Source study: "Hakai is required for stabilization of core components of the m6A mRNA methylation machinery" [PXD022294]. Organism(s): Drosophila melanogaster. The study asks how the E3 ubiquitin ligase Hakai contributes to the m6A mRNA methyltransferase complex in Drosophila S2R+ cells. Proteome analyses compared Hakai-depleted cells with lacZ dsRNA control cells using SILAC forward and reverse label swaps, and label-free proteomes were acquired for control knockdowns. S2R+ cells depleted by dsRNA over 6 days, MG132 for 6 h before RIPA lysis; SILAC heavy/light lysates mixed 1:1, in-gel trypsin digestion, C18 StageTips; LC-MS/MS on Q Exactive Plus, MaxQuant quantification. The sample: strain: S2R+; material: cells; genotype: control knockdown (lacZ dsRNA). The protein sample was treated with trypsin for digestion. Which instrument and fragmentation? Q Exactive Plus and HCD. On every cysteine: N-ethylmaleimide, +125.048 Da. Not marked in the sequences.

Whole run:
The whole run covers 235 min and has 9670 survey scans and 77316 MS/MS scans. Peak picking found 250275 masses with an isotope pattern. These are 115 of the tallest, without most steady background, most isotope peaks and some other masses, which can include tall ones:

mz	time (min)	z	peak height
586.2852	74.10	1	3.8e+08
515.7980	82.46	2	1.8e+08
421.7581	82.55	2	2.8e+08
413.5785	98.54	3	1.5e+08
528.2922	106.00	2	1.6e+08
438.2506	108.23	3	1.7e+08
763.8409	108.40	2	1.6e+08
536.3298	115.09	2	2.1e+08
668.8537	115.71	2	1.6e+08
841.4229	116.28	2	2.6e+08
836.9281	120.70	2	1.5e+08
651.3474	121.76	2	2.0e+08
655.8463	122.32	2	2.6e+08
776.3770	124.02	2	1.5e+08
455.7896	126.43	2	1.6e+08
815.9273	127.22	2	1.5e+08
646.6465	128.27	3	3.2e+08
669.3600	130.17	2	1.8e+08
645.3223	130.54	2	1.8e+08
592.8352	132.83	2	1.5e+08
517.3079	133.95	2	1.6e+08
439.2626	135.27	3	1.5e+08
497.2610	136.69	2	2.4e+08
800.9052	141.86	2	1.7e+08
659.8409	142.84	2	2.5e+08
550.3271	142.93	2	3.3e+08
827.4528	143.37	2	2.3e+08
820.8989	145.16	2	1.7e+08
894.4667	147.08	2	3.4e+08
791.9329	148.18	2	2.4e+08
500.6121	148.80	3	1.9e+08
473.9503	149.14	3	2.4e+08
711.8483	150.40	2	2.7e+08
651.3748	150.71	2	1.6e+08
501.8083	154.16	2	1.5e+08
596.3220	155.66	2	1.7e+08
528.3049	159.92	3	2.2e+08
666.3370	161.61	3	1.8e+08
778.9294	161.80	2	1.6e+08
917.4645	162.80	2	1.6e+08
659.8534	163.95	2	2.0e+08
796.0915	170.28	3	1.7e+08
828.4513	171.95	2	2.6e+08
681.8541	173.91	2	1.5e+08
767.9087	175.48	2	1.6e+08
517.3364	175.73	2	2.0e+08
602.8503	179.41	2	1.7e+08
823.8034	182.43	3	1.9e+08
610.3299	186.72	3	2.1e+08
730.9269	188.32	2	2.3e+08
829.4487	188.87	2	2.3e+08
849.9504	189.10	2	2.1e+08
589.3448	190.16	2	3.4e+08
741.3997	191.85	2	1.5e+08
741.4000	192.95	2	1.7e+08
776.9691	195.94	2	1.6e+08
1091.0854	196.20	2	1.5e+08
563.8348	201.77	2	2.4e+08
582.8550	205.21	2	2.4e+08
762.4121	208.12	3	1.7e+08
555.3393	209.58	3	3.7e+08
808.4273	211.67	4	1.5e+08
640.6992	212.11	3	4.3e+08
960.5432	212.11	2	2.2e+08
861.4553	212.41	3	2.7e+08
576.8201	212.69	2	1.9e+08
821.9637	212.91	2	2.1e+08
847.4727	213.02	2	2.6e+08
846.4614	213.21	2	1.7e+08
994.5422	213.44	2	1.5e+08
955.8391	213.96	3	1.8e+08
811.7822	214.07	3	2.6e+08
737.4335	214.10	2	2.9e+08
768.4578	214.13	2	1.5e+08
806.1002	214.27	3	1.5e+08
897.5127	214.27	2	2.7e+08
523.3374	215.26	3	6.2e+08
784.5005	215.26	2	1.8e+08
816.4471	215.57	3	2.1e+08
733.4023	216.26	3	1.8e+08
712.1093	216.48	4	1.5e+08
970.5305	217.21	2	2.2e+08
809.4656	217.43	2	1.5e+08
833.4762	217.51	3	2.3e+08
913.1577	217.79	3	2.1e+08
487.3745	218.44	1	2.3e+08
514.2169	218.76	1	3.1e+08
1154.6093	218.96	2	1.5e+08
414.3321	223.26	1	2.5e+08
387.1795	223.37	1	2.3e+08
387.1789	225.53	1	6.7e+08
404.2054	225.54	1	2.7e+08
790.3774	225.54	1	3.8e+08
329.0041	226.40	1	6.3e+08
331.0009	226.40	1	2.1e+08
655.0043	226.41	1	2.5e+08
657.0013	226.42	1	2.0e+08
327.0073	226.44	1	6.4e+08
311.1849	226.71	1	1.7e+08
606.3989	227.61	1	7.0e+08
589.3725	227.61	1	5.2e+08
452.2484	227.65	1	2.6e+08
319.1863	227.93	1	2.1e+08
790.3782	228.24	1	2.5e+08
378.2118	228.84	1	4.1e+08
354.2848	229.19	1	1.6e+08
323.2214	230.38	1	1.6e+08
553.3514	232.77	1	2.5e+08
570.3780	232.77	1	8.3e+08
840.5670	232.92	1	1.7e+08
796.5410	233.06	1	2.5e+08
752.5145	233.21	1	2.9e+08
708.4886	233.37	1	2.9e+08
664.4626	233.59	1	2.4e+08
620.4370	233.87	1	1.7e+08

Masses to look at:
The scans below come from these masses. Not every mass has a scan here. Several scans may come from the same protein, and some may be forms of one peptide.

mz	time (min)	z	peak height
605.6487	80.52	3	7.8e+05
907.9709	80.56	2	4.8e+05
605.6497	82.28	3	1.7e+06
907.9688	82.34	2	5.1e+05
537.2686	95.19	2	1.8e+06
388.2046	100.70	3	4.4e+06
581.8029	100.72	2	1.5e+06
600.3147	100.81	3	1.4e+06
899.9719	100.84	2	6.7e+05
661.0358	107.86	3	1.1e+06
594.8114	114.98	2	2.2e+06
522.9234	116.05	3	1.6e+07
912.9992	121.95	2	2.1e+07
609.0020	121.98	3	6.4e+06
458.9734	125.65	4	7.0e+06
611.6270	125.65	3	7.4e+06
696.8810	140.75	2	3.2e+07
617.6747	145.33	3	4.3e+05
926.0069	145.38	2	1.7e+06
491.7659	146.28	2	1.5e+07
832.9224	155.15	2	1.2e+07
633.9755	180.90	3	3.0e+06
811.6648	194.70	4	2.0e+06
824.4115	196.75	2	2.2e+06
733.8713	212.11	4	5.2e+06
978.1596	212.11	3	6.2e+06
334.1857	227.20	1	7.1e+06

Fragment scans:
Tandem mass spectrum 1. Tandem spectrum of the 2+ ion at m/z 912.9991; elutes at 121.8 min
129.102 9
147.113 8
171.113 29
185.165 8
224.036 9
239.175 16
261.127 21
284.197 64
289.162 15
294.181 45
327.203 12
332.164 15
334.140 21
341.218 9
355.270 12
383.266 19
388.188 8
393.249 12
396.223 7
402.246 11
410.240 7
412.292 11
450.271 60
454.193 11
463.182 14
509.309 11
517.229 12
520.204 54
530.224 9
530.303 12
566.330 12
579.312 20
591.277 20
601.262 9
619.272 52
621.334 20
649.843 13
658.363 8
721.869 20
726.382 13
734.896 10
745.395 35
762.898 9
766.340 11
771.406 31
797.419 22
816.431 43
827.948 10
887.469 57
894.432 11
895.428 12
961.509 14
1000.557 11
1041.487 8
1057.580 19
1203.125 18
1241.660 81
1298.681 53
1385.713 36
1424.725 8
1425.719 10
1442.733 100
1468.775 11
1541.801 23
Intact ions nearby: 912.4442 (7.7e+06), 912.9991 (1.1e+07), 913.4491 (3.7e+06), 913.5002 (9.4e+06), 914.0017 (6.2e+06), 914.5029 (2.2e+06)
Assignment: VAIVGSGPSGLAASQQLNR (confidence 99%)
Source protein: Glutamate synthase [NADH] (Glts, M9NFH8)
Fragment matches: 289.16 [y2] | 402.25 [y3] | 530.30 [y4] | 658.36 [y5] | 745.40 [y6] | 816.43 [y7] | 887.47 [y8] | 1000.56 [y9] | 1057.58 [y10] | 1241.66 [y12] | 621.33 [y12^2] | 1298.68 [y13] | 649.84 [y13^2] | 1385.71 [y14] | 1442.73 [y15] | 721.87 [y15^2] | 1541.80 [y16] | 771.41 [y16^2] | 827.95 [y17^2] | 171.11 [b2] | 284.20 [b3] | 383.27 [b4] | 1424.73 [y15-H2O] | 1425.72 [y15-NH3] | 762.90 [y16-NH3^2] | 509.31 [b6-H2O] | 566.33 [b7-H2O] | 355.27 [a4] | 341.22 [internal AIVG]

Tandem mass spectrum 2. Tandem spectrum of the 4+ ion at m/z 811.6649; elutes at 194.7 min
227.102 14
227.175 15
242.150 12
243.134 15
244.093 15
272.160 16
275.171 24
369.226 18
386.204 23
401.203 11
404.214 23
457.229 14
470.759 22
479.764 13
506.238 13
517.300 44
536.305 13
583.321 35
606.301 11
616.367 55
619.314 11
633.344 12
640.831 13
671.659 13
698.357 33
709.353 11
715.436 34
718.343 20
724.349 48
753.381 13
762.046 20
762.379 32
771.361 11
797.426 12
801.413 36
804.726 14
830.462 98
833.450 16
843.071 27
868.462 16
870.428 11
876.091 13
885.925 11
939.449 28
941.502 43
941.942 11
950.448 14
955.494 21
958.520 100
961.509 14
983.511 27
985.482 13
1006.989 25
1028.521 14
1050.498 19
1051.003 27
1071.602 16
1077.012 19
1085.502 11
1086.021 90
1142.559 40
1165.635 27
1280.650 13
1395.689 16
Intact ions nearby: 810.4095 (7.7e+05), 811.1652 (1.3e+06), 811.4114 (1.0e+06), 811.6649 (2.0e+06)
Assignment: SAIENGN(deam)GKHEPHIKDIEEAIQDVVLEQK isolated at M+2 (confidence 45%) or SAIEN(deam)GNGKHEPHIKDIEEAIQDVVLEQK isolated at M+2 (confidence 40%)
Source protein: Glutamate synthase [NADH] (Glts, M9NFH8)
Fragment matches (top candidate): 275.17 [y2] | 404.21 [y3] | 517.30 [y4] | 616.37 [y5] | 715.44 [y6] | 830.46 [y7] | 958.52 [y8] | 479.76 [y8^2] | 1071.60 [y9] | 536.31 [y9^2] | 833.45 [y21^3] | 1028.52 [y27^3] | 272.16 [b3] | 401.20 [b4] | 1050.50 [b19^2] | 1086.02 [b20^2] | 724.35 [b20^3] | 1142.56 [b21^2] | 762.05 [b21^3] | 804.73 [b22^3] | 843.07 [b23^3] | 876.09 [b24^3] | 386.20 [y3-H2O] | 941.50 [y8-NH3] | 470.76 [y8-H2O^2] | 1077.01 [b20-H2O^2] | 227.10 [internal EP] | 242.15 [internal IQ] | 243.13 [internal IE] | 244.09 [internal EN] | 762.38 [b21^3+i] | 1051.00 [b19^2+i]

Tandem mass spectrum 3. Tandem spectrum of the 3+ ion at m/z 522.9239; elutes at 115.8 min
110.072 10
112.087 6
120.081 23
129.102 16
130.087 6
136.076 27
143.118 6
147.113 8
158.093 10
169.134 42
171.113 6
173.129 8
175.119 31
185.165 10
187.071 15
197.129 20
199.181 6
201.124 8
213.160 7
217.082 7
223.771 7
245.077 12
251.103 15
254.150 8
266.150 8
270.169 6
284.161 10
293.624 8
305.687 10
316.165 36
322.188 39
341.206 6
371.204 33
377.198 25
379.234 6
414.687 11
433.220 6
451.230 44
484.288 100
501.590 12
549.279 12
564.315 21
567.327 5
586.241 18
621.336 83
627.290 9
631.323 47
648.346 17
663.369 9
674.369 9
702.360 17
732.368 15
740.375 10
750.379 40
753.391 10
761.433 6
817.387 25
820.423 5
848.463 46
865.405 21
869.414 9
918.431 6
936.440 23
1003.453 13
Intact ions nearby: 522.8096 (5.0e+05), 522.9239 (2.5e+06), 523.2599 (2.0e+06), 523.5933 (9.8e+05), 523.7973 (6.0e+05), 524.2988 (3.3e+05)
Assignment: RVDLM(ox)ADEGIEFR (confidence 99%)
Source protein: Glutamate synthase [NADH] (Glts, M9NFH8)
Fragment matches: 175.12 [y1] | 322.19 [y2] | 451.23 [y3] | 564.32 [y4] | 621.34 [y5] | 750.38 [y6] | 865.41 [y7] | 936.44 [y8] | 371.20 [b3] | 484.29 [b4] | 631.32 [b5] | 316.17 [b5^2] | 702.36 [b6] | 817.39 [b7] | 1003.45 [b9] | 158.09 [y1-NH3] | 433.22 [y3-H2O] | 732.37 [y6-H2O] | 918.43 [y8-H2O] | 120.08 [b2-NH3^2] | 567.33 [b5-CH4SO] | 753.39 [b7-CH4SO] | 674.37 [a6] | 501.59 [precursor-CH4SO^3] | 143.12 [internal GI-CO] | 171.11 [internal GI] | 187.07 [internal AD] | 217.08 [internal DE-CO] | 245.08 [internal DE] | 112.09 [imm. R-NH3]

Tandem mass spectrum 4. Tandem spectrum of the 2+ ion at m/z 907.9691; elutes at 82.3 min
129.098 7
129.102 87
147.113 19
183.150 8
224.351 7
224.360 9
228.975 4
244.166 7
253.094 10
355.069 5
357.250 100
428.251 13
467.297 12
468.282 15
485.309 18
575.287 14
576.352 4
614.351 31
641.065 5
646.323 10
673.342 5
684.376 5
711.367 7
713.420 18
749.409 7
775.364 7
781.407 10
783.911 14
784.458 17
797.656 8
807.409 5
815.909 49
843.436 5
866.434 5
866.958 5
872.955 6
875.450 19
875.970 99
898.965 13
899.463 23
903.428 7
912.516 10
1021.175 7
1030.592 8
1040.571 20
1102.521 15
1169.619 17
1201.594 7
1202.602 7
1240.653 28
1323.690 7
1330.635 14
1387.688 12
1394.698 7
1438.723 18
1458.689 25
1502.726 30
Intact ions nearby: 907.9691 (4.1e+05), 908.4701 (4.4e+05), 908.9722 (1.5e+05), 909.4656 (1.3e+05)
Assignment: ALKDM(ox)AEQQAVEQPLK (confidence 99%)
Source protein: Glutamate synthase [NADH] (Glts, M9NFH8)
Fragment matches: 147.11 [y1] | 357.25 [y3] | 485.31 [y4] | 614.35 [y5] | 713.42 [y6] | 784.46 [y7] | 912.52 [y8] | 1040.57 [y9] | 1169.62 [y10] | 1240.65 [y11] | 1387.69 [y12] | 1502.73 [y13] | 815.91 [y14^2] | 428.25 [b4] | 575.29 [b5] | 646.32 [b6] | 775.36 [b7] | 903.43 [b8] | 1102.52 [b10] | 1201.59 [b11] | 1330.64 [b12] | 1458.69 [b13] | 129.10 [y1-H2O] | 467.30 [y4-H2O] | 468.28 [y4-NH3] | 1323.69 [y12-CH4SO] | 1438.72 [y13-CH4SO] | 783.91 [y14-CH4SO^2] | 711.37 [b7-CH4SO] | 1394.70 [b13-CH4SO] | 875.97 [precursor-CH4SO^2] | 898.97 [precursor-H2O^2] | 899.46 [precursor-NH3^2] | 1202.60 [b11+i]

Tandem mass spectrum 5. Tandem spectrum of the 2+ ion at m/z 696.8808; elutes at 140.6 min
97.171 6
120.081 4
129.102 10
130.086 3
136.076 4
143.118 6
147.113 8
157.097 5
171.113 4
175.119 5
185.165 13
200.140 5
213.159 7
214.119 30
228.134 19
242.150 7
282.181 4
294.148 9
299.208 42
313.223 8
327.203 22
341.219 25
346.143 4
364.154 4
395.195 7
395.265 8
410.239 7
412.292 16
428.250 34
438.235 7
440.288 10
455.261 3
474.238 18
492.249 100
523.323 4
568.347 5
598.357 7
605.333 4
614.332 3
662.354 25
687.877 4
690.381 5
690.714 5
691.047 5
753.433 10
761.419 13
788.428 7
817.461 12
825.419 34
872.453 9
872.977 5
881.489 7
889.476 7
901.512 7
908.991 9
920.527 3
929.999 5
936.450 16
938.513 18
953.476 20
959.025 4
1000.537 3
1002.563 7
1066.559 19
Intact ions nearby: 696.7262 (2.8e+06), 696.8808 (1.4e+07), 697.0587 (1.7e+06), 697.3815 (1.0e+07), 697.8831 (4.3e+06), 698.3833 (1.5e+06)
Assignment: VGGLLQYGIPTM(ox)K (confidence 99%)
Source protein: Glutamate synthase [NADH] (Glts, M9NFH8)
Fragment matches: 147.11 [y1] | 294.15 [y2] | 395.20 [y3] | 492.25 [y4] | 605.33 [y5] | 662.35 [y6] | 825.42 [y7] | 953.48 [y8] | 1066.56 [y9] | 157.10 [b2] | 214.12 [b3] | 327.20 [b4] | 440.29 [b5] | 568.35 [b6] | 788.43 [b8] | 901.51 [b9] | 130.09 [y1-NH3] | 428.25 [y4-CH4SO] | 474.24 [y4-H2O] | 598.36 [y6-CH4SO] | 761.42 [y7-CH4SO] | 889.48 [y8-CH4SO] | 936.45 [y8-NH3] | 1002.56 [y9-CH4SO] | 129.10 [a2] | 299.21 [a4] | 412.29 [a5] | 687.88 [precursor-H2O^2] | 143.12 [internal GL-CO] | 171.11 [internal GL] | 228.13 [internal GGL] | 242.15 [internal LQ] | 341.22 [internal GGLL] | 346.14 [internal PTM(ox)] | 136.08 [imm. Y]

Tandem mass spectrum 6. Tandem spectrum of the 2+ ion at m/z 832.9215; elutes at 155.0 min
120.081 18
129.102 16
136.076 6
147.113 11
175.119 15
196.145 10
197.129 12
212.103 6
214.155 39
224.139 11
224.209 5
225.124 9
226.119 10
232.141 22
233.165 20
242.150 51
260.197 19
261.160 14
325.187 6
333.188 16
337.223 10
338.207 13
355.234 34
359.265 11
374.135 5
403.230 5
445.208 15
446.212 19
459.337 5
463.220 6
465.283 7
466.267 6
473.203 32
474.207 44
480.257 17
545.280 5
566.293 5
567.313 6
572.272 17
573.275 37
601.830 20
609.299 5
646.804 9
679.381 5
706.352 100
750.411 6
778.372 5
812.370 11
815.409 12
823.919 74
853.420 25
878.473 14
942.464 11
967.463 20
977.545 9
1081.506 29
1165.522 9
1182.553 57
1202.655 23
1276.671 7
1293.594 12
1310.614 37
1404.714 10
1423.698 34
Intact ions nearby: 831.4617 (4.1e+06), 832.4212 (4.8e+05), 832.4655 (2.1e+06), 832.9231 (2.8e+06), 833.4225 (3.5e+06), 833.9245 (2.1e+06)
Assignment: QLLQTNNFPEFTGR (confidence 99%)
Source protein: Glutamate synthase [NADH] (Glts, M9NFH8)
Fragment matches: 175.12 [y1] | 232.14 [y2] | 333.19 [y3] | 480.26 [y4] | 609.30 [y5] | 706.35 [y6] | 853.42 [y7] | 967.46 [y8] | 1081.51 [y9] | 1182.55 [y10] | 1310.61 [y11] | 1423.70 [y12] | 242.15 [b2] | 355.23 [b3] | 1165.52 [y10-NH3] | 1293.59 [y11-NH3] | 646.80 [y11-H2O^2] | 224.14 [b2-H2O] | 225.12 [b2-NH3] | 337.22 [b3-H2O] | 338.21 [b3-NH3] | 465.28 [b4-H2O] | 466.27 [b4-NH3] | 567.31 [b5-NH3] | 942.46 [b8-NH3] | 214.16 [a2] | 823.92 [precursor-H2O^2] | 120.08 [imm. F]

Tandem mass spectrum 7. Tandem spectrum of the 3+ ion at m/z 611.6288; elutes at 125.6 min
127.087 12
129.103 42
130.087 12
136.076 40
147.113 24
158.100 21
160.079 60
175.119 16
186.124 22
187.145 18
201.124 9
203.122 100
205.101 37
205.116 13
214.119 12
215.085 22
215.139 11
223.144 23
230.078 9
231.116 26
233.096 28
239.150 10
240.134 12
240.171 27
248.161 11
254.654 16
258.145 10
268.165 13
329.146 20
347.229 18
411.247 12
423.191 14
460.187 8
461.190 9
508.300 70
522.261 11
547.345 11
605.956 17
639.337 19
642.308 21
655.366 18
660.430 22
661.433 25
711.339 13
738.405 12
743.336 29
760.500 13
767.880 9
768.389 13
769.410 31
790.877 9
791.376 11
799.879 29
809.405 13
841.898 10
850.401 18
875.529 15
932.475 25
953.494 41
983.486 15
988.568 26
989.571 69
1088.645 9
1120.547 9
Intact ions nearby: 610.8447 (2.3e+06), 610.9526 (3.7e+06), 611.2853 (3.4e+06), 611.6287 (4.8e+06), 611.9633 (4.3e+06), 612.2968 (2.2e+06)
Assignment: QKDWDEVYNFPHVR (confidence 90%)
Source protein: Glutamate synthase [NADH] (Glts, M9NFH8)
Fragment matches: 175.12 [y1] | 411.25 [y3] | 508.30 [y4] | 254.65 [y4^2] | 655.37 [y5] | 769.41 [y6] | 932.48 [y7] | 239.15 [b2-H2O] | 240.13 [b2-NH3] | 605.96 [precursor-NH3^3] | 136.08 [imm. Y]

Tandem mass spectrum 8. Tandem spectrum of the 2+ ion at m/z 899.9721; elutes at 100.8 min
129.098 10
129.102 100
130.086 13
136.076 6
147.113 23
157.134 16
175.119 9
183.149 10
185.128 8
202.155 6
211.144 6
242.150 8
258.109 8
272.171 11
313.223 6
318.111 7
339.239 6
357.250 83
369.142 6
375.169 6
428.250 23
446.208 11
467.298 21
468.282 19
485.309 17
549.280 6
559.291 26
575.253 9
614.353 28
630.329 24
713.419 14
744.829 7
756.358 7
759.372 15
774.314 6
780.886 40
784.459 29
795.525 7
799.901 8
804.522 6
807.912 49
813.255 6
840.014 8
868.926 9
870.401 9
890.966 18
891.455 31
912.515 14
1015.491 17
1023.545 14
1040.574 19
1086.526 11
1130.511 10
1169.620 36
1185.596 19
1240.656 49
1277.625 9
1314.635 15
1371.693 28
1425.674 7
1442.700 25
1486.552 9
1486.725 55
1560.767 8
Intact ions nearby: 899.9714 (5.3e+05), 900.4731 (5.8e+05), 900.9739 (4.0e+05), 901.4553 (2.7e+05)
Compared with scan 4, this peptide measures about 15.99 Da lighter. Recurring here: scan 4's y4, y5, y6, y7, y8, y9, y10 and y11. Shifted by that mass: scan 4's b5 to 559.29, b6 to 630.33, b7 to 759.37, b10 to 1086.53, b11 to 1185.60.
Assignment: ALKDMAEQQAVEQPLK (confidence 99%)
Source protein: Glutamate synthase [NADH] (Glts, M9NFH8)
Fragment matches: 147.11 [y1] | 357.25 [y3] | 485.31 [y4] | 614.35 [y5] | 713.42 [y6] | 784.46 [y7] | 912.52 [y8] | 1040.57 [y9] | 1169.62 [y10] | 1240.66 [y11] | 1371.69 [y12] | 1486.73 [y13] | 807.91 [y14^2] | 185.13 [b2] | 313.22 [b3] | 428.25 [b4] | 559.29 [b5] | 630.33 [b6] | 759.37 [b7] | 1015.49 [b9] | 1086.53 [b10] | 1185.60 [b11] | 1314.64 [b12] | 1442.70 [b13] | 129.10 [y1-H2O] | 130.09 [y1-NH3] | 339.24 [y3-H2O] | 467.30 [y4-H2O] | 468.28 [y4-NH3] | 1023.55 [y9-NH3] | 870.40 [b8-NH3] | 1425.67 [b13-NH3] | 157.13 [a2] | 890.97 [precursor-H2O^2] | 891.46 [precursor-NH3^2] | 183.15 [internal PL-CO] | 211.14 [internal PL] | 258.11 [internal EQ] | 318.11 [internal DMA] | 375.17 [internal KDM] | 446.21 [internal KDMA]

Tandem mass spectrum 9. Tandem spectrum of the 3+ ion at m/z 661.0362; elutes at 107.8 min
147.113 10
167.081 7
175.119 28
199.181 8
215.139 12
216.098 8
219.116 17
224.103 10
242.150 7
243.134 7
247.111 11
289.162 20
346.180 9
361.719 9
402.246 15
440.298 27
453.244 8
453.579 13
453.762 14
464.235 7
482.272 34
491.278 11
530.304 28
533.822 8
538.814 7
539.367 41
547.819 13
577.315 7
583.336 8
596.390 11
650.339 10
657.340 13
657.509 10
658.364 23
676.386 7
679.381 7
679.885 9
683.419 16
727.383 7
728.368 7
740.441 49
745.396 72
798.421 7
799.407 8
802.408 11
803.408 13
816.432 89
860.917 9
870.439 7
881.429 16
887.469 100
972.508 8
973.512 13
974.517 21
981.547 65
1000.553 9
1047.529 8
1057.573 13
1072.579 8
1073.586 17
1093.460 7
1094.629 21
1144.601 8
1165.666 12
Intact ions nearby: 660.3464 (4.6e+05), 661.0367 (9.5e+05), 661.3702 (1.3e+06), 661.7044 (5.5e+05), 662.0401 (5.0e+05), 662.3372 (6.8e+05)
Compared with scan 1, the neutral mass is about 156.10 Da heavier. Shared peaks include scan 1's y3, y4, y5, y6, y7, y8, y9 and y10. Moved by the same mass: that scan's b3 to 440.30 (b4 here), b4 to 539.37 (b5 here).
Assignment: RVAIVGSGPSGLAASQQLNR (confidence 99%)
Source protein: Glutamate synthase [NADH] (Glts, M9NFH8)
Fragment matches: 175.12 [y1] | 289.16 [y2] | 402.25 [y3] | 530.30 [y4] | 658.36 [y5] | 745.40 [y6] | 816.43 [y7] | 887.47 [y8] | 1000.55 [y9] | 1057.57 [y10] | 1144.60 [y11] | 440.30 [b4] | 539.37 [b5] | 596.39 [b6] | 683.42 [b7] | 740.44 [b8] | 981.55 [b11] | 491.28 [b11^2] | 1094.63 [b12] | 547.82 [b12^2] | 1165.67 [b13] | 583.34 [b13^2] | 727.38 [y6-H2O] | 728.37 [y6-NH3] | 798.42 [y7-H2O] | 799.41 [y7-NH3] | 870.44 [y8-NH3] | 361.72 [b8-H2O^2] | 453.76 [b10-H2O^2] | 482.27 [b11-H2O^2] | 538.81 [b12-H2O^2] | 216.10 [internal SQ] | 242.15 [internal QL]

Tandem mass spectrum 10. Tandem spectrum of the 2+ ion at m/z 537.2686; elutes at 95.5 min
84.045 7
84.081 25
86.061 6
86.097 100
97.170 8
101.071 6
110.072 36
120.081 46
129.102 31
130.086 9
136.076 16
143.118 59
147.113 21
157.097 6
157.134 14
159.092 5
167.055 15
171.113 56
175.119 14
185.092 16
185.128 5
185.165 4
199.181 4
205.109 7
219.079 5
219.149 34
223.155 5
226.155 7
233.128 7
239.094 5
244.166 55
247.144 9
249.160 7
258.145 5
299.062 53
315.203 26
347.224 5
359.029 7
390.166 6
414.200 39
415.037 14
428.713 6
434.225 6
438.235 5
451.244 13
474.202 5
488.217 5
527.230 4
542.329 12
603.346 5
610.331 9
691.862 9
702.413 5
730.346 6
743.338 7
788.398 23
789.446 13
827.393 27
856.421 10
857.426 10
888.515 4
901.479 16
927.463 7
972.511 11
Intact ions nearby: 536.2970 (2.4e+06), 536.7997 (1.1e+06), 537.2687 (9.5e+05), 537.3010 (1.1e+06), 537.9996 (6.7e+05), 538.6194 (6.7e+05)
Assignment: VFPYEYQK (confidence 95%)
Source protein: Glutamate synthase [NADH] (Glts, M9NFH8)
Fragment matches: 147.11 [y1] | 438.24 [y3] | 730.35 [y5] | 827.39 [y6] | 414.20 [y6^2] | 247.14 [b2] | 129.10 [y1-H2O] | 130.09 [y1-NH3] | 258.15 [y2-NH3] | 219.15 [a2] | 390.17 [internal PYE] | 84.05 [imm. E-H2O] | 84.08 [imm. K-NH3] | 101.07 [imm. Q] | 120.08 [imm. F] | 136.08 [imm. Y]

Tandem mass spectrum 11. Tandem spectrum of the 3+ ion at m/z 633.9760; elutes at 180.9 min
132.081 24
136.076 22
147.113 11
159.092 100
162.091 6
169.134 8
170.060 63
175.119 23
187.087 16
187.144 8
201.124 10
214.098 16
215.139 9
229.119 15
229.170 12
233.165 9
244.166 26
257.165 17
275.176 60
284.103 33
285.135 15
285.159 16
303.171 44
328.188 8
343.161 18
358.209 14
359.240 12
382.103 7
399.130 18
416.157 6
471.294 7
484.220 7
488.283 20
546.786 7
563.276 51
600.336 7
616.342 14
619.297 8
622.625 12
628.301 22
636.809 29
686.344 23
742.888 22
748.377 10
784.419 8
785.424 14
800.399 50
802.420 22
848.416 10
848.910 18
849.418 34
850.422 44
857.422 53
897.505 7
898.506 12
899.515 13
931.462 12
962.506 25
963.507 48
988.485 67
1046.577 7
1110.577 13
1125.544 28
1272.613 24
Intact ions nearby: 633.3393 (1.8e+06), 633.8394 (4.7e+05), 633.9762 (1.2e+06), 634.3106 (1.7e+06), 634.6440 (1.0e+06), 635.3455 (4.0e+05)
Assignment: WNDLVFHGEWQEALR (confidence 99%)
Source protein: Glutamate synthase [NADH] (Glts, M9NFH8)
Fragment matches: 175.12 [y1] | 359.24 [y3] | 488.28 [y4] | 616.34 [y5] | 802.42 [y6] | 931.46 [y7] | 988.49 [y8] | 1125.54 [y9] | 563.28 [y9^2] | 1272.61 [y10] | 636.81 [y10^2] | 686.34 [y11^2] | 742.89 [y12^2] | 800.40 [y13^2] | 857.42 [y14^2] | 416.16 [b3] | 848.42 [y14-H2O^2] | 848.91 [y14-NH3^2] | 284.10 [b2-NH3] | 399.13 [b3-NH3] | 201.12 [internal DL-CO] | 229.12 [internal DL] | 285.14 [internal FH] | 328.19 [internal DLV] | 343.16 [internal NDL] | 159.09 [imm. W] | 849.42 [y14-NH3^2+i]

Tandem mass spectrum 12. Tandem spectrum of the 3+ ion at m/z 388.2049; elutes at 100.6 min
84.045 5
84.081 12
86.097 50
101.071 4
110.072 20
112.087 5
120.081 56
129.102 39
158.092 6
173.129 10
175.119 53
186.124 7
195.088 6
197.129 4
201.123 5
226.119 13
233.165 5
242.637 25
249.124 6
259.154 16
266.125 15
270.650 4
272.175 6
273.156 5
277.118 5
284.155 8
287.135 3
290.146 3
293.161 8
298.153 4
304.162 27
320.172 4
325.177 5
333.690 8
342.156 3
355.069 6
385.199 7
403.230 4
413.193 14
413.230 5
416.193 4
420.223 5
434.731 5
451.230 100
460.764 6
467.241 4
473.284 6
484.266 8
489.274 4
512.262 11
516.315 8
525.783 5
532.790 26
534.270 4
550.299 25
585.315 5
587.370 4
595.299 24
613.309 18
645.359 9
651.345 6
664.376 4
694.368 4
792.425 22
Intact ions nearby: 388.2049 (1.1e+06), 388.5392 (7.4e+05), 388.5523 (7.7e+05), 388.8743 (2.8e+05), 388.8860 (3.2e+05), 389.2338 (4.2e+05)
Assignment: AGHFVTVFER (confidence 99%)
Source protein: Glutamate synthase [NADH] (Glts, M9NFH8)
Fragment matches: 175.12 [y1] | 304.16 [y2] | 451.23 [y3] | 226.12 [y3^2] | 550.30 [y4] | 651.35 [y5] | 266.13 [b3] | 413.19 [b4] | 512.26 [b5] | 613.31 [b6] | 158.09 [y1-NH3] | 287.14 [y2-NH3] | 595.30 [b6-H2O] | 298.15 [b6-H2O^2] | 694.37 [b7-H2O] | 101.07 [a2] | 385.20 [a4] | 484.27 [a5] | 585.32 [a6] | 173.13 [internal VT-CO] | 195.09 [internal GH] | 201.12 [internal VT] | 249.12 [internal FE-CO] | 277.12 [internal FE] | 342.16 [internal GHF] | 84.05 [imm. E-H2O] | 110.07 [imm. H] | 112.09 [imm. R-NH3] | 120.08 [imm. F]
Further peaks fit a co-eluting peptide: VSGKFELLDR (3+, m/z 388.55): 290.15 [y2] | 403.23 [y3] | 516.32 [y4] | 645.36 [y5] | 792.43 [y6]

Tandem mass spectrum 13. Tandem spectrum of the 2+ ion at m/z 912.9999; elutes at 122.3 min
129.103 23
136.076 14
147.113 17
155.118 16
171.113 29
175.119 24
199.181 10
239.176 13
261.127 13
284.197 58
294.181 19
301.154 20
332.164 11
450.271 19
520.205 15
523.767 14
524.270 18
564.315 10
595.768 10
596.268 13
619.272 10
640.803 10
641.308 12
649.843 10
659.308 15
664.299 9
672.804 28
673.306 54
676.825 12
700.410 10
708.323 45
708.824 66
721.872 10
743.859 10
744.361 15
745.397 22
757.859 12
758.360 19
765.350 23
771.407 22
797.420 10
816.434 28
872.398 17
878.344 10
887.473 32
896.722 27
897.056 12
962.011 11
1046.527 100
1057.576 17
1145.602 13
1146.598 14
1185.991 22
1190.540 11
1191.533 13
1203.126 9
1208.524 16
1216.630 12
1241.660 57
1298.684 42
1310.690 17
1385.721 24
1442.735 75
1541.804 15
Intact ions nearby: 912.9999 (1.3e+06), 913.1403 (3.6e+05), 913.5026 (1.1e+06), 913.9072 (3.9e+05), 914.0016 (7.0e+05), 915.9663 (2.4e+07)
Same precursor as scan 1 and at about the same time. Shared peaks include that scan's y12, y13, y13^2, y14, y15, y15^2, y16 and y16^2.
Assignment: VAIVGSGPSGLAASQQLNR (confidence 99%)
Source protein: Glutamate synthase [NADH] (Glts, M9NFH8)
Fragment matches: 175.12 [y1] | 745.40 [y6] | 816.43 [y7] | 887.47 [y8] | 1057.58 [y10] | 1241.66 [y12] | 1298.68 [y13] | 649.84 [y13^2] | 1385.72 [y14] | 1442.74 [y15] | 721.87 [y15^2] | 1541.80 [y16] | 771.41 [y16^2] | 171.11 [b2] | 284.20 [b3]

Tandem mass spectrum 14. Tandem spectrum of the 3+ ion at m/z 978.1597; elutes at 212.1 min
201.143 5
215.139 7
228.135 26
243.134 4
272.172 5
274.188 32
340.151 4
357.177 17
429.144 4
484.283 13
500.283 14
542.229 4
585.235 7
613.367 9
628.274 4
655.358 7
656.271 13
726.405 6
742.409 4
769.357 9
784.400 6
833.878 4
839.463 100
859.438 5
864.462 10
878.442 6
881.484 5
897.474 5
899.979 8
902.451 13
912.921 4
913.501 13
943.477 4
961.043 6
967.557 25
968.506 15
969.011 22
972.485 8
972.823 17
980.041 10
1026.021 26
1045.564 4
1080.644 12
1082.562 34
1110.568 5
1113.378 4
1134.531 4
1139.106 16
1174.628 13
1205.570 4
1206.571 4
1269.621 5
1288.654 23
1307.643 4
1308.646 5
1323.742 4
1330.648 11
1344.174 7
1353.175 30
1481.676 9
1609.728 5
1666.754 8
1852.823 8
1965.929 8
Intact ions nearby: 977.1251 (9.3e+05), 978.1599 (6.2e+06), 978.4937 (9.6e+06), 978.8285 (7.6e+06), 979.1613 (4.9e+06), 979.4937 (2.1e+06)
Assignment: NIECAIIDHAFEQGWIKPEIPEVR (confidence 99%)
Source protein: Glutamate synthase [NADH] (Glts, M9NFH8)
Fragment matches: 274.19 [y2] | 500.28 [y4] | 613.37 [y5] | 742.41 [y6] | 839.46 [y7] | 967.56 [y8] | 484.28 [y8^2] | 1080.64 [y9] | 1323.74 [y11] | 726.41 [y12^2] | 864.46 [y14^2] | 899.98 [y15^2] | 968.51 [y16^2] | 1026.02 [y17^2] | 1082.56 [y18^2] | 1139.11 [y19^2] | 1174.63 [y20^2] | 1288.65 [y21^2] | 859.44 [y21^3] | 1353.18 [y22^2] | 902.45 [y22^3] | 228.14 [b2] | 357.18 [b3] | 585.24 [b4] | 656.27 [b5] | 769.36 [b6] | 1134.53 [b9] | 1205.57 [b10] | 1481.68 [b12] | 1609.73 [b13] | 1666.75 [b14] | 833.88 [b14^2] | 1852.82 [b15] | 1965.93 [b16] | 1344.17 [y22-H2O^2] | 340.15 [b3-NH3] | 628.27 [a5] | 972.49 [precursor-NH3^3] | 215.14 [internal IE-CO] | 243.13 [internal IE] | 429.14 [internal ECA] | 542.23 [internal IECA] | 969.01 [y16^2+i] | 972.82 [precursor-NH3^3+i] | 1206.57 [b10+i]

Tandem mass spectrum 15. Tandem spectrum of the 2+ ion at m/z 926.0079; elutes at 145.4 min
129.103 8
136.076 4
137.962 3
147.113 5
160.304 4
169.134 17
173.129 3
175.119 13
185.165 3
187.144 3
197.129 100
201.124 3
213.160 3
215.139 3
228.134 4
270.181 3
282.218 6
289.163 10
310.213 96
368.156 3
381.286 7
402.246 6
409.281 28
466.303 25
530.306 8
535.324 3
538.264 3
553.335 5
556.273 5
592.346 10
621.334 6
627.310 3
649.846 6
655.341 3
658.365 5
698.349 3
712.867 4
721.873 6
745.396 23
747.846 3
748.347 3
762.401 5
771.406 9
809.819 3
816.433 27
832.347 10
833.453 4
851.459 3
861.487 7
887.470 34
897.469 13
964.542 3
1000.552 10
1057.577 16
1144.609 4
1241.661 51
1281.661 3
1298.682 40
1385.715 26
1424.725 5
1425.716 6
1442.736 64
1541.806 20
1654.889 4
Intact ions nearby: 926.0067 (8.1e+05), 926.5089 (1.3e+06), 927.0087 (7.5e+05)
Relative to scan 13, this peptide measures about 26.02 Da heavier. Shared peaks include scan 13's y12, y13, y13^2, y14, y15, y15^2, y16 and y16^2. Moved by the same mass: that scan's b2 to 197.13, b3 to 310.21.
Assignment: (+26)-VAIVGSGPSGLAASQQLNR (confidence 85%)
Source protein: Glutamate synthase [NADH] (Glts, M9NFH8)
Fragment matches: 175.12 [y1] | 289.16 [y2] | 402.25 [y3] | 530.31 [y4] | 658.37 [y5] | 745.40 [y6] | 816.43 [y7] | 887.47 [y8] | 1000.55 [y9] | 1057.58 [y10] | 1144.61 [y11] | 1241.66 [y12] | 621.33 [y12^2] | 1298.68 [y13] | 649.85 [y13^2] | 1385.72 [y14] | 1442.74 [y15] | 721.87 [y15^2] | 1541.81 [y16] | 771.41 [y16^2] | 1654.89 [y17] | 197.13 [b2] | 310.21 [b3] | 409.28 [b4] | 466.30 [b5] | 553.34 [b6] | 851.46 [b10] | 964.54 [b11] | 1281.66 [y13-NH3] | 1424.73 [y15-H2O] | 1425.72 [y15-NH3] | 712.87 [y15-H2O^2] | 762.40 [y16-H2O^2] | 535.32 [b6-H2O] | 592.35 [b7-H2O] | 833.45 [b10-H2O] | 169.13 [a2] | 282.22 [a3] | 381.29 [a4] | 185.17 [internal IV-CO] | 213.16 [internal IV] | 228.13 [internal LN] | 270.18 [internal IVG]

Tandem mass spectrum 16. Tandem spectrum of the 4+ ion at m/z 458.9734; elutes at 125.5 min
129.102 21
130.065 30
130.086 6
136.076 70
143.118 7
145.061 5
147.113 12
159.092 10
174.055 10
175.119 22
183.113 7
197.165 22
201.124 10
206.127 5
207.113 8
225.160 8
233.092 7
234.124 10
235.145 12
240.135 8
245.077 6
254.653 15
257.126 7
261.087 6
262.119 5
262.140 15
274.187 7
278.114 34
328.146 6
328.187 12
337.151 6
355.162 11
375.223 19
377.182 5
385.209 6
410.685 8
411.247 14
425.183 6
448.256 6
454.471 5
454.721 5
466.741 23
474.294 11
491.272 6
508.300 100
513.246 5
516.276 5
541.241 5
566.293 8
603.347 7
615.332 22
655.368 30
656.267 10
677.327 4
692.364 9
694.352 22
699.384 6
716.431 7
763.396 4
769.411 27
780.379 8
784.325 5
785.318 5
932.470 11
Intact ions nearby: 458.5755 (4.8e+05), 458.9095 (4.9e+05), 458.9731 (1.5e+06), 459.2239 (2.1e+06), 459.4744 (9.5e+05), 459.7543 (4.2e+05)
The same neutral mass as scan 7, in a different charge state and at about the same time. The peaks in common include that scan's y1, y3, y4, y4^2, y5, y6 and y7.
Assignment: QKDWDEVYNFPHVR (confidence 99%)
Source protein: Glutamate synthase [NADH] (Glts, M9NFH8)
Fragment matches: 175.12 [y1] | 274.19 [y2] | 411.25 [y3] | 206.13 [y3^2] | 508.30 [y4] | 254.65 [y4^2] | 655.37 [y5] | 328.19 [y5^2] | 769.41 [y6] | 385.21 [y6^2] | 932.47 [y7] | 466.74 [y7^2] | 516.28 [y8^2] | 337.15 [b5^2] | 491.27 [y4-NH3] | 240.14 [b2-NH3] | 355.16 [b3-NH3] | 541.24 [b4-NH3] | 656.27 [b5-NH3] | 328.15 [b5-H2O^2] | 784.33 [b6-H2O] | 785.32 [b6-NH3] | 454.47 [precursor-H2O^4] | 454.72 [precursor-NH3^4] | 234.12 [internal NF-CO] | 245.08 [internal DE] | 262.12 [internal NF] | 278.11 [internal YN] | 377.18 [internal VYN] | 425.18 [internal YNF] | 136.08 [imm. Y] | 159.09 [imm. W]

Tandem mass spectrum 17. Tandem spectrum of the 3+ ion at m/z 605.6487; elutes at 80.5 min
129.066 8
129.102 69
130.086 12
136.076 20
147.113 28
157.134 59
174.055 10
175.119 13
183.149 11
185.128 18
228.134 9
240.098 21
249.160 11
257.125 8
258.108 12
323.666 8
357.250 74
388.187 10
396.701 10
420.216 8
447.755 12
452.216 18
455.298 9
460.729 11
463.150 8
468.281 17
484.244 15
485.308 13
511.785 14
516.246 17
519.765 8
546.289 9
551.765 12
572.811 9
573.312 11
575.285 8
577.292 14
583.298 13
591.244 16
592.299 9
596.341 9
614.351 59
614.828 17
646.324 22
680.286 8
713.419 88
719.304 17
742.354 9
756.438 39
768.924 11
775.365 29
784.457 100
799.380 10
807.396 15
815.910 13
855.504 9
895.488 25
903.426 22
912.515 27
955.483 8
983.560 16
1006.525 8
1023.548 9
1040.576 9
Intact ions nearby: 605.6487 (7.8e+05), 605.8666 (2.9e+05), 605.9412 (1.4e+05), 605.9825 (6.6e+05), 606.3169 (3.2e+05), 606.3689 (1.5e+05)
Same neutral mass as scan 4, in a different charge state, but 2 min earlier. Recurring here: that scan's y3, y4, y5, y6, y7, y8, y9 and y14^2.
Assignment: ALKDM(ox)AEQQAVEQPLK (confidence 99%)
Source protein: Glutamate synthase [NADH] (Glts, M9NFH8)
Fragment matches: 147.11 [y1] | 357.25 [y3] | 485.31 [y4] | 614.35 [y5] | 713.42 [y6] | 784.46 [y7] | 912.52 [y8] | 1040.58 [y9] | 815.91 [y14^2] | 185.13 [b2] | 575.29 [b5] | 646.32 [b6] | 323.67 [b6^2] | 775.37 [b7] | 388.19 [b7^2] | 903.43 [b8] | 452.22 [b8^2] | 516.25 [b9^2] | 551.77 [b10^2] | 129.10 [y1-H2O] | 130.09 [y1-NH3] | 468.28 [y4-NH3] | 596.34 [y5-H2O] | 895.49 [y8-NH3] | 447.76 [y8-H2O^2] | 1023.55 [y9-NH3] | 511.79 [y9-H2O^2] | 807.40 [y14-NH3^2] | 592.30 [b11-H2O^2] | 157.13 [a2] | 240.10 [internal EQ-H2O] | 257.13 [internal QQ] | 258.11 [internal EQ] | 463.15 [internal DM(ox)AE]

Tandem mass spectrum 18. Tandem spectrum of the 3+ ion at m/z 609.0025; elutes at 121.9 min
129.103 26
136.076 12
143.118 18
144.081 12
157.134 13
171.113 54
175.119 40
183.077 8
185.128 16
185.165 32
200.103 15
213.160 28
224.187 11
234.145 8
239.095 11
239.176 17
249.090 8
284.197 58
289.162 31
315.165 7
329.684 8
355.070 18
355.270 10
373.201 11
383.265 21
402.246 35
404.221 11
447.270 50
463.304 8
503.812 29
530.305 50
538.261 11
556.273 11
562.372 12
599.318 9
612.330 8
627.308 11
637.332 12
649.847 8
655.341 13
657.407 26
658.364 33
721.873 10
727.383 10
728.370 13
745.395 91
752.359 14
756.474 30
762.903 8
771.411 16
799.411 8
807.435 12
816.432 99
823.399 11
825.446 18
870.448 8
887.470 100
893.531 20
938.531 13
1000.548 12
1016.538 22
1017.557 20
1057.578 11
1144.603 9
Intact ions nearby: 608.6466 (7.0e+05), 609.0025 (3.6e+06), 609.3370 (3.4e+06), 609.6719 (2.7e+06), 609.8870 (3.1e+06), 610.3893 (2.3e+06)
Same neutral mass as scan 13, at another charge and at about the same time. Recurring here: that scan's y1, y6, y7, y8, y10, y13^2, y15^2 and y16^2.
Assignment: VAIVGSGPSGLAASQQLNR (confidence 99%)
Source protein: Glutamate synthase [NADH] (Glts, M9NFH8)
Fragment matches: 175.12 [y1] | 289.16 [y2] | 402.25 [y3] | 530.31 [y4] | 658.36 [y5] | 329.68 [y5^2] | 745.40 [y6] | 373.20 [y6^2] | 816.43 [y7] | 887.47 [y8] | 1000.55 [y9] | 1057.58 [y10] | 1144.60 [y11] | 649.85 [y13^2] | 721.87 [y15^2] | 771.41 [y16^2] | 171.11 [b2] | 284.20 [b3] | 383.27 [b4] | 825.45 [b10] | 938.53 [b11] | 727.38 [y6-H2O] | 728.37 [y6-NH3] | 799.41 [y7-NH3] | 870.45 [y8-NH3] | 612.33 [y12-H2O^2] | 807.44 [b10-H2O] | 143.12 [a2] | 355.27 [a4] | 157.13 [internal AI-CO] | 185.13 [internal AI] | 185.17 [internal IV-CO] | 213.16 [internal IV]

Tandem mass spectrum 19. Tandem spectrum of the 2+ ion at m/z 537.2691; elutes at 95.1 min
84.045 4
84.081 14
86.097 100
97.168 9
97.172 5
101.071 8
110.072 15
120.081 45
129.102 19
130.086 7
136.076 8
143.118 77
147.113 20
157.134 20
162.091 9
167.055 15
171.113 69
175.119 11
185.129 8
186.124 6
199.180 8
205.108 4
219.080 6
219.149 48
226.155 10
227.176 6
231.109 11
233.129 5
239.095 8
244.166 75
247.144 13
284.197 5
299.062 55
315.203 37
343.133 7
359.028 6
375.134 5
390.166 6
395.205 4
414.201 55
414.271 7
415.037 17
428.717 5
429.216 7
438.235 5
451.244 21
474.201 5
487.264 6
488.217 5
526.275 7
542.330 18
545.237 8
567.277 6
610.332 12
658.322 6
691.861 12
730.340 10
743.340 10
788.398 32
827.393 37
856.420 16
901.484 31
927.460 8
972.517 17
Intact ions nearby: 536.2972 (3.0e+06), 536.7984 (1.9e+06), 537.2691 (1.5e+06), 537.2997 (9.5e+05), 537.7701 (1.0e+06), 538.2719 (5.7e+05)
Same precursor as scan 10 and at about the same time. Recurring here: scan 10's b2, y1, y3, y5, y6 and y6^2.
Assignment: VFPYEYQK (confidence 99%)
Source protein: Glutamate synthase [NADH] (Glts, M9NFH8)
Fragment matches: 147.11 [y1] | 438.24 [y3] | 567.28 [y4] | 730.34 [y5] | 827.39 [y6] | 414.20 [y6^2] | 247.14 [b2] | 129.10 [y1-H2O] | 130.09 [y1-NH3] | 219.15 [a2] | 390.17 [internal PYE] | 84.05 [imm. E-H2O] | 84.08 [imm. K-NH3] | 101.07 [imm. Q] | 120.08 [imm. F] | 136.08 [imm. Y]

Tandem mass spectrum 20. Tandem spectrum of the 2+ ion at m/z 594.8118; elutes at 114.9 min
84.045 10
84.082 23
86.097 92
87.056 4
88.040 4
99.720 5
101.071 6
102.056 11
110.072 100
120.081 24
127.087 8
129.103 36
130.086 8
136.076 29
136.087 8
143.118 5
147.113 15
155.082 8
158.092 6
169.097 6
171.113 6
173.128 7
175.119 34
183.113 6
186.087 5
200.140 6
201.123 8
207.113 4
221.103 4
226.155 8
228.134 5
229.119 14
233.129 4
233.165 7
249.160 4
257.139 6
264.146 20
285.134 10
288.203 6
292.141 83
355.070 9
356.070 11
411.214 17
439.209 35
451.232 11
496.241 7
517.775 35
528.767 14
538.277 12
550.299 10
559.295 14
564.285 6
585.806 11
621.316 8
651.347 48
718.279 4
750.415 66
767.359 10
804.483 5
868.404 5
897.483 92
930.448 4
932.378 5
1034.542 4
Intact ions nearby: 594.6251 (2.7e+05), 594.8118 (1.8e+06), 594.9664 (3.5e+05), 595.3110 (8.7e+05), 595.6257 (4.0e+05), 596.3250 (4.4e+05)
Relative to scan 12, the neutral mass is about 26.02 Da heavier. The peaks in common include scan 12's y1, y3, y4 and y5. Moved by the same mass: that scan's b3 to 292.14, b4 to 439.21, b5 to 538.28.
Assignment: (+26)-AGHFVTVFER (confidence 70%)
Source protein: Glutamate synthase [NADH] (Glts, M9NFH8), if the peptide is right
Fragment matches: 175.12 [y1] | 451.23 [y3] | 550.30 [y4] | 651.35 [y5] | 750.42 [y6] | 897.48 [y7] | 1034.54 [y8] | 517.78 [y8^2] | 155.08 [b2] | 292.14 [b3] | 439.21 [b4] | 538.28 [b5] | 158.09 [y1-NH3] | 621.32 [b6-H2O] | 127.09 [a2] | 264.15 [a3] | 411.21 [a4] | 585.81 [precursor-H2O^2] | 173.13 [internal VT-CO] | 183.11 [internal VT-H2O] | 201.12 [internal VT] | 257.14 [internal HF-CO] | 285.13 [internal HF] | 84.05 [imm. E-H2O] | 102.06 [imm. E] | 110.07 [imm. H] | 120.08 [imm. F]

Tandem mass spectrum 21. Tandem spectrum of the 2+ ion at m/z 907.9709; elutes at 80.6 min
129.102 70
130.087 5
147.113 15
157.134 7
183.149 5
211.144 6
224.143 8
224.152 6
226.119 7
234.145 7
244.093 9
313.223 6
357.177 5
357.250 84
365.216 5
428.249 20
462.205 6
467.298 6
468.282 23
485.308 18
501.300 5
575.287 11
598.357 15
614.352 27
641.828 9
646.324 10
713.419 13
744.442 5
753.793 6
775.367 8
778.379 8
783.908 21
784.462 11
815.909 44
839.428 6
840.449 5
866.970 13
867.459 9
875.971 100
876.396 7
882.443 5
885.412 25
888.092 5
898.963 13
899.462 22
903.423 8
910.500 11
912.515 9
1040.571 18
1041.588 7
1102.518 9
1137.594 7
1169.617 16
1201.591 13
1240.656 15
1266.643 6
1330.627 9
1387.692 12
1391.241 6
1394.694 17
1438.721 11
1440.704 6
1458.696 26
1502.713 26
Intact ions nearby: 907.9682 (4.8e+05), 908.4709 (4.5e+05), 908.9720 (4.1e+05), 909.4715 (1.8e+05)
Same neutral mass as scan 17, in a different charge state and at about the same time. Recurring here: that scan's y3, y4, y5, y6, y7, y8, y9 and y14^2.
Assignment: ALKDM(ox)AEQQAVEQPLK (confidence 99%)
Source protein: Glutamate synthase [NADH] (Glts, M9NFH8)
Fragment matches: 147.11 [y1] | 357.25 [y3] | 485.31 [y4] | 614.35 [y5] | 713.42 [y6] | 784.46 [y7] | 912.52 [y8] | 1040.57 [y9] | 1169.62 [y10] | 1240.66 [y11] | 1387.69 [y12] | 1502.71 [y13] | 815.91 [y14^2] | 313.22 [b3] | 428.25 [b4] | 575.29 [b5] | 646.32 [b6] | 775.37 [b7] | 903.42 [b8] | 1102.52 [b10] | 1201.59 [b11] | 1330.63 [b12] | 1458.70 [b13] | 778.38 [b14^2] | 129.10 [y1-H2O] | 130.09 [y1-NH3] | 467.30 [y4-H2O] | 468.28 [y4-NH3] | 1438.72 [y13-CH4SO] | 783.91 [y14-CH4SO^2] | 839.43 [b8-CH4SO] | 885.41 [b8-H2O] | 1137.59 [b11-CH4SO] | 1394.69 [b13-CH4SO] | 157.13 [a2] | 875.97 [precursor-CH4SO^2] | 898.96 [precursor-H2O^2] | 899.46 [precursor-NH3^2] | 183.15 [internal PL-CO] | 211.14 [internal PL] | 226.12 [internal QP] | 357.18 [internal VEQ] | 462.21 [internal KDM(ox)A]

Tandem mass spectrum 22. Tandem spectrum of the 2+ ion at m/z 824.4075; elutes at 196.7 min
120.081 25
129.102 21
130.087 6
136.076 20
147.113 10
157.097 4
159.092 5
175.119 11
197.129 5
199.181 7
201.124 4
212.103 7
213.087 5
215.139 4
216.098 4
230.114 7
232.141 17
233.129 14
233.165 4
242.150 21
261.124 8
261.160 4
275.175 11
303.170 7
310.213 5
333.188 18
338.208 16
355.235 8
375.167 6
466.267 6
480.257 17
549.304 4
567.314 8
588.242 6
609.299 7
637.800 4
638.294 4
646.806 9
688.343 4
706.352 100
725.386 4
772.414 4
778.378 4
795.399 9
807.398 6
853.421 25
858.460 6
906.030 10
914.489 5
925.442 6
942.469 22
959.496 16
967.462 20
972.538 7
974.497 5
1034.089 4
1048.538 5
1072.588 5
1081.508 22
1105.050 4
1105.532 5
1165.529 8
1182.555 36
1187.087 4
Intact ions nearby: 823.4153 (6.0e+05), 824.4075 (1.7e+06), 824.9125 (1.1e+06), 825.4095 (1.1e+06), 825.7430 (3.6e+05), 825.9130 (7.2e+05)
Relative to scan 6, the neutral mass is about 17.03 Da lighter. The peaks in common include that scan's y3, y4, y5, y6, y7, y8, y9 and y10. Shifted by that mass: that scan's b3 to 338.21.
Assignment: (pyro)-QLLQTNNFPEFTGR (confidence 99%)
Source protein: Glutamate synthase [NADH] (Glts, M9NFH8)
Fragment matches: 175.12 [y1] | 232.14 [y2] | 333.19 [y3] | 480.26 [y4] | 609.30 [y5] | 706.35 [y6] | 853.42 [y7] | 967.46 [y8] | 1081.51 [y9] | 1182.56 [y10] | 338.21 [b3] | 466.27 [b4] | 567.31 [b5] | 795.40 [b7] | 942.47 [b8] | 688.34 [y6-H2O] | 1165.53 [y10-NH3] | 646.81 [y11-H2O^2] | 549.30 [b5-H2O] | 778.38 [b7-NH3] | 925.44 [b8-NH3] | 197.13 [a2] | 310.21 [a3] | 212.10 [internal QT-H2O] | 216.10 [internal TN] | 230.11 [internal QT] | 242.15 [internal LQ] | 355.24 [internal LLQ] | 120.08 [imm. F]

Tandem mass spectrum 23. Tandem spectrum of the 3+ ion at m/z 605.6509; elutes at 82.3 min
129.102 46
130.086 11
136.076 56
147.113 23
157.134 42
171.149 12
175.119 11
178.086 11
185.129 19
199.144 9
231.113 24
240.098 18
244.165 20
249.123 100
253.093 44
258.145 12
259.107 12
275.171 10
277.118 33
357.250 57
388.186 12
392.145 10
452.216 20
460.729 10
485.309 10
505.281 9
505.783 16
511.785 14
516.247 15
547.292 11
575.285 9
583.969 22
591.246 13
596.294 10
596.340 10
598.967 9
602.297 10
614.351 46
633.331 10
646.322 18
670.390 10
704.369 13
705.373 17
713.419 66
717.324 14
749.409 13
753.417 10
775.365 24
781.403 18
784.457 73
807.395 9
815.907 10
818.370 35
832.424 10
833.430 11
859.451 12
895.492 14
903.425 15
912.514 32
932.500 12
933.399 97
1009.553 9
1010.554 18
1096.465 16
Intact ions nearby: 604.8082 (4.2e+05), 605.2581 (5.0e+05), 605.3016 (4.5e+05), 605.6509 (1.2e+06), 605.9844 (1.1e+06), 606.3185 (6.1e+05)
Same neutral mass as scan 21, at another charge, but 2 min later. The peaks in common include scan 21's y1, y3, y4, y5, y6, y7, y8 and y14^2.
Assignment: ALKDM(ox)AEQQAVEQPLK (confidence 99%)
Source protein: Glutamate synthase [NADH] (Glts, M9NFH8)
Fragment matches: 147.11 [y1] | 357.25 [y3] | 485.31 [y4] | 614.35 [y5] | 713.42 [y6] | 784.46 [y7] | 912.51 [y8] | 815.91 [y14^2] | 185.13 [b2] | 575.29 [b5] | 646.32 [b6] | 775.37 [b7] | 388.19 [b7^2] | 903.43 [b8] | 452.22 [b8^2] | 516.25 [b9^2] | 129.10 [y1-H2O] | 130.09 [y1-NH3] | 596.34 [y5-H2O] | 895.49 [y8-NH3] | 511.79 [y9-H2O^2] | 807.40 [y14-NH3^2] | 157.13 [a2] | 547.29 [a5]

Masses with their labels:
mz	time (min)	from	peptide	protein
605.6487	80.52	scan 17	ALKDM(ox)AEQQAVEQPLK	Glts
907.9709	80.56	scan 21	ALKDM(ox)AEQQAVEQPLK	Glts
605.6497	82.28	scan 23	ALKDM(ox)AEQQAVEQPLK	Glts
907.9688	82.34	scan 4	ALKDM(ox)AEQQAVEQPLK	Glts
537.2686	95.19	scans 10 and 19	VFPYEYQK	Glts
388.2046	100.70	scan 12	AGHFVTVFER	Glts
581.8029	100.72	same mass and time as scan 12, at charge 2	AGHFVTVFER	Glts
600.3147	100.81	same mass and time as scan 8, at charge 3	ALKDMAEQQAVEQPLK	Glts
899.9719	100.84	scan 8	ALKDMAEQQAVEQPLK	Glts
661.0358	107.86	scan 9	RVAIVGSGPSGLAASQQLNR	Glts
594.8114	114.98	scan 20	(+26)-AGHFVTVFER (uncertain)	Glts, if the peptide is right
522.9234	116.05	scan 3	RVDLM(ox)ADEGIEFR	Glts
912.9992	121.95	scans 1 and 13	VAIVGSGPSGLAASQQLNR	Glts
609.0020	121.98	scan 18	VAIVGSGPSGLAASQQLNR	Glts
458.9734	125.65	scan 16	QKDWDEVYNFPHVR	Glts
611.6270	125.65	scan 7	QKDWDEVYNFPHVR	Glts
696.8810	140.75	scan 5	VGGLLQYGIPTM(ox)K	Glts
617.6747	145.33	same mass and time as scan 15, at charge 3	(+26)-VAIVGSGPSGLAASQQLNR	Glts
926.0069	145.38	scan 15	(+26)-VAIVGSGPSGLAASQQLNR	Glts
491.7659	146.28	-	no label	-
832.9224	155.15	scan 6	QLLQTNNFPEFTGR	Glts
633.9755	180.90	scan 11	WNDLVFHGEWQEALR	Glts
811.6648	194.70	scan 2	SAIENGN(deam)GKHEPHIKDIEEAIQDVVLEQK isolated at M+2 (uncertain)	Glts
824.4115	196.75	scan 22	(pyro)-QLLQTNNFPEFTGR	Glts
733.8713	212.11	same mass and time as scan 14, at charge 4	NIECAIIDHAFEQGWIKPEIPEVR	Glts
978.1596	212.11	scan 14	NIECAIIDHAFEQGWIKPEIPEVR	Glts
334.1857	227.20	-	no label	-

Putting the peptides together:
- Scans 1, 2, 3, 4, 5, 6, 7, 8, 9, 10, 11, 12, 13, 14, 15, 16, 17, 18, 19, 21, 22 and 23: 12 peptides of Glutamate synthase [NADH] (Glts, M9NFH8). These scans cover residues 1563-1615, 1644-1657, 1691-1719, 1742-1765, 1769-1798, 1802-1814 and 1823-1835 of its 2115 residues. Scan 20 may belong here too.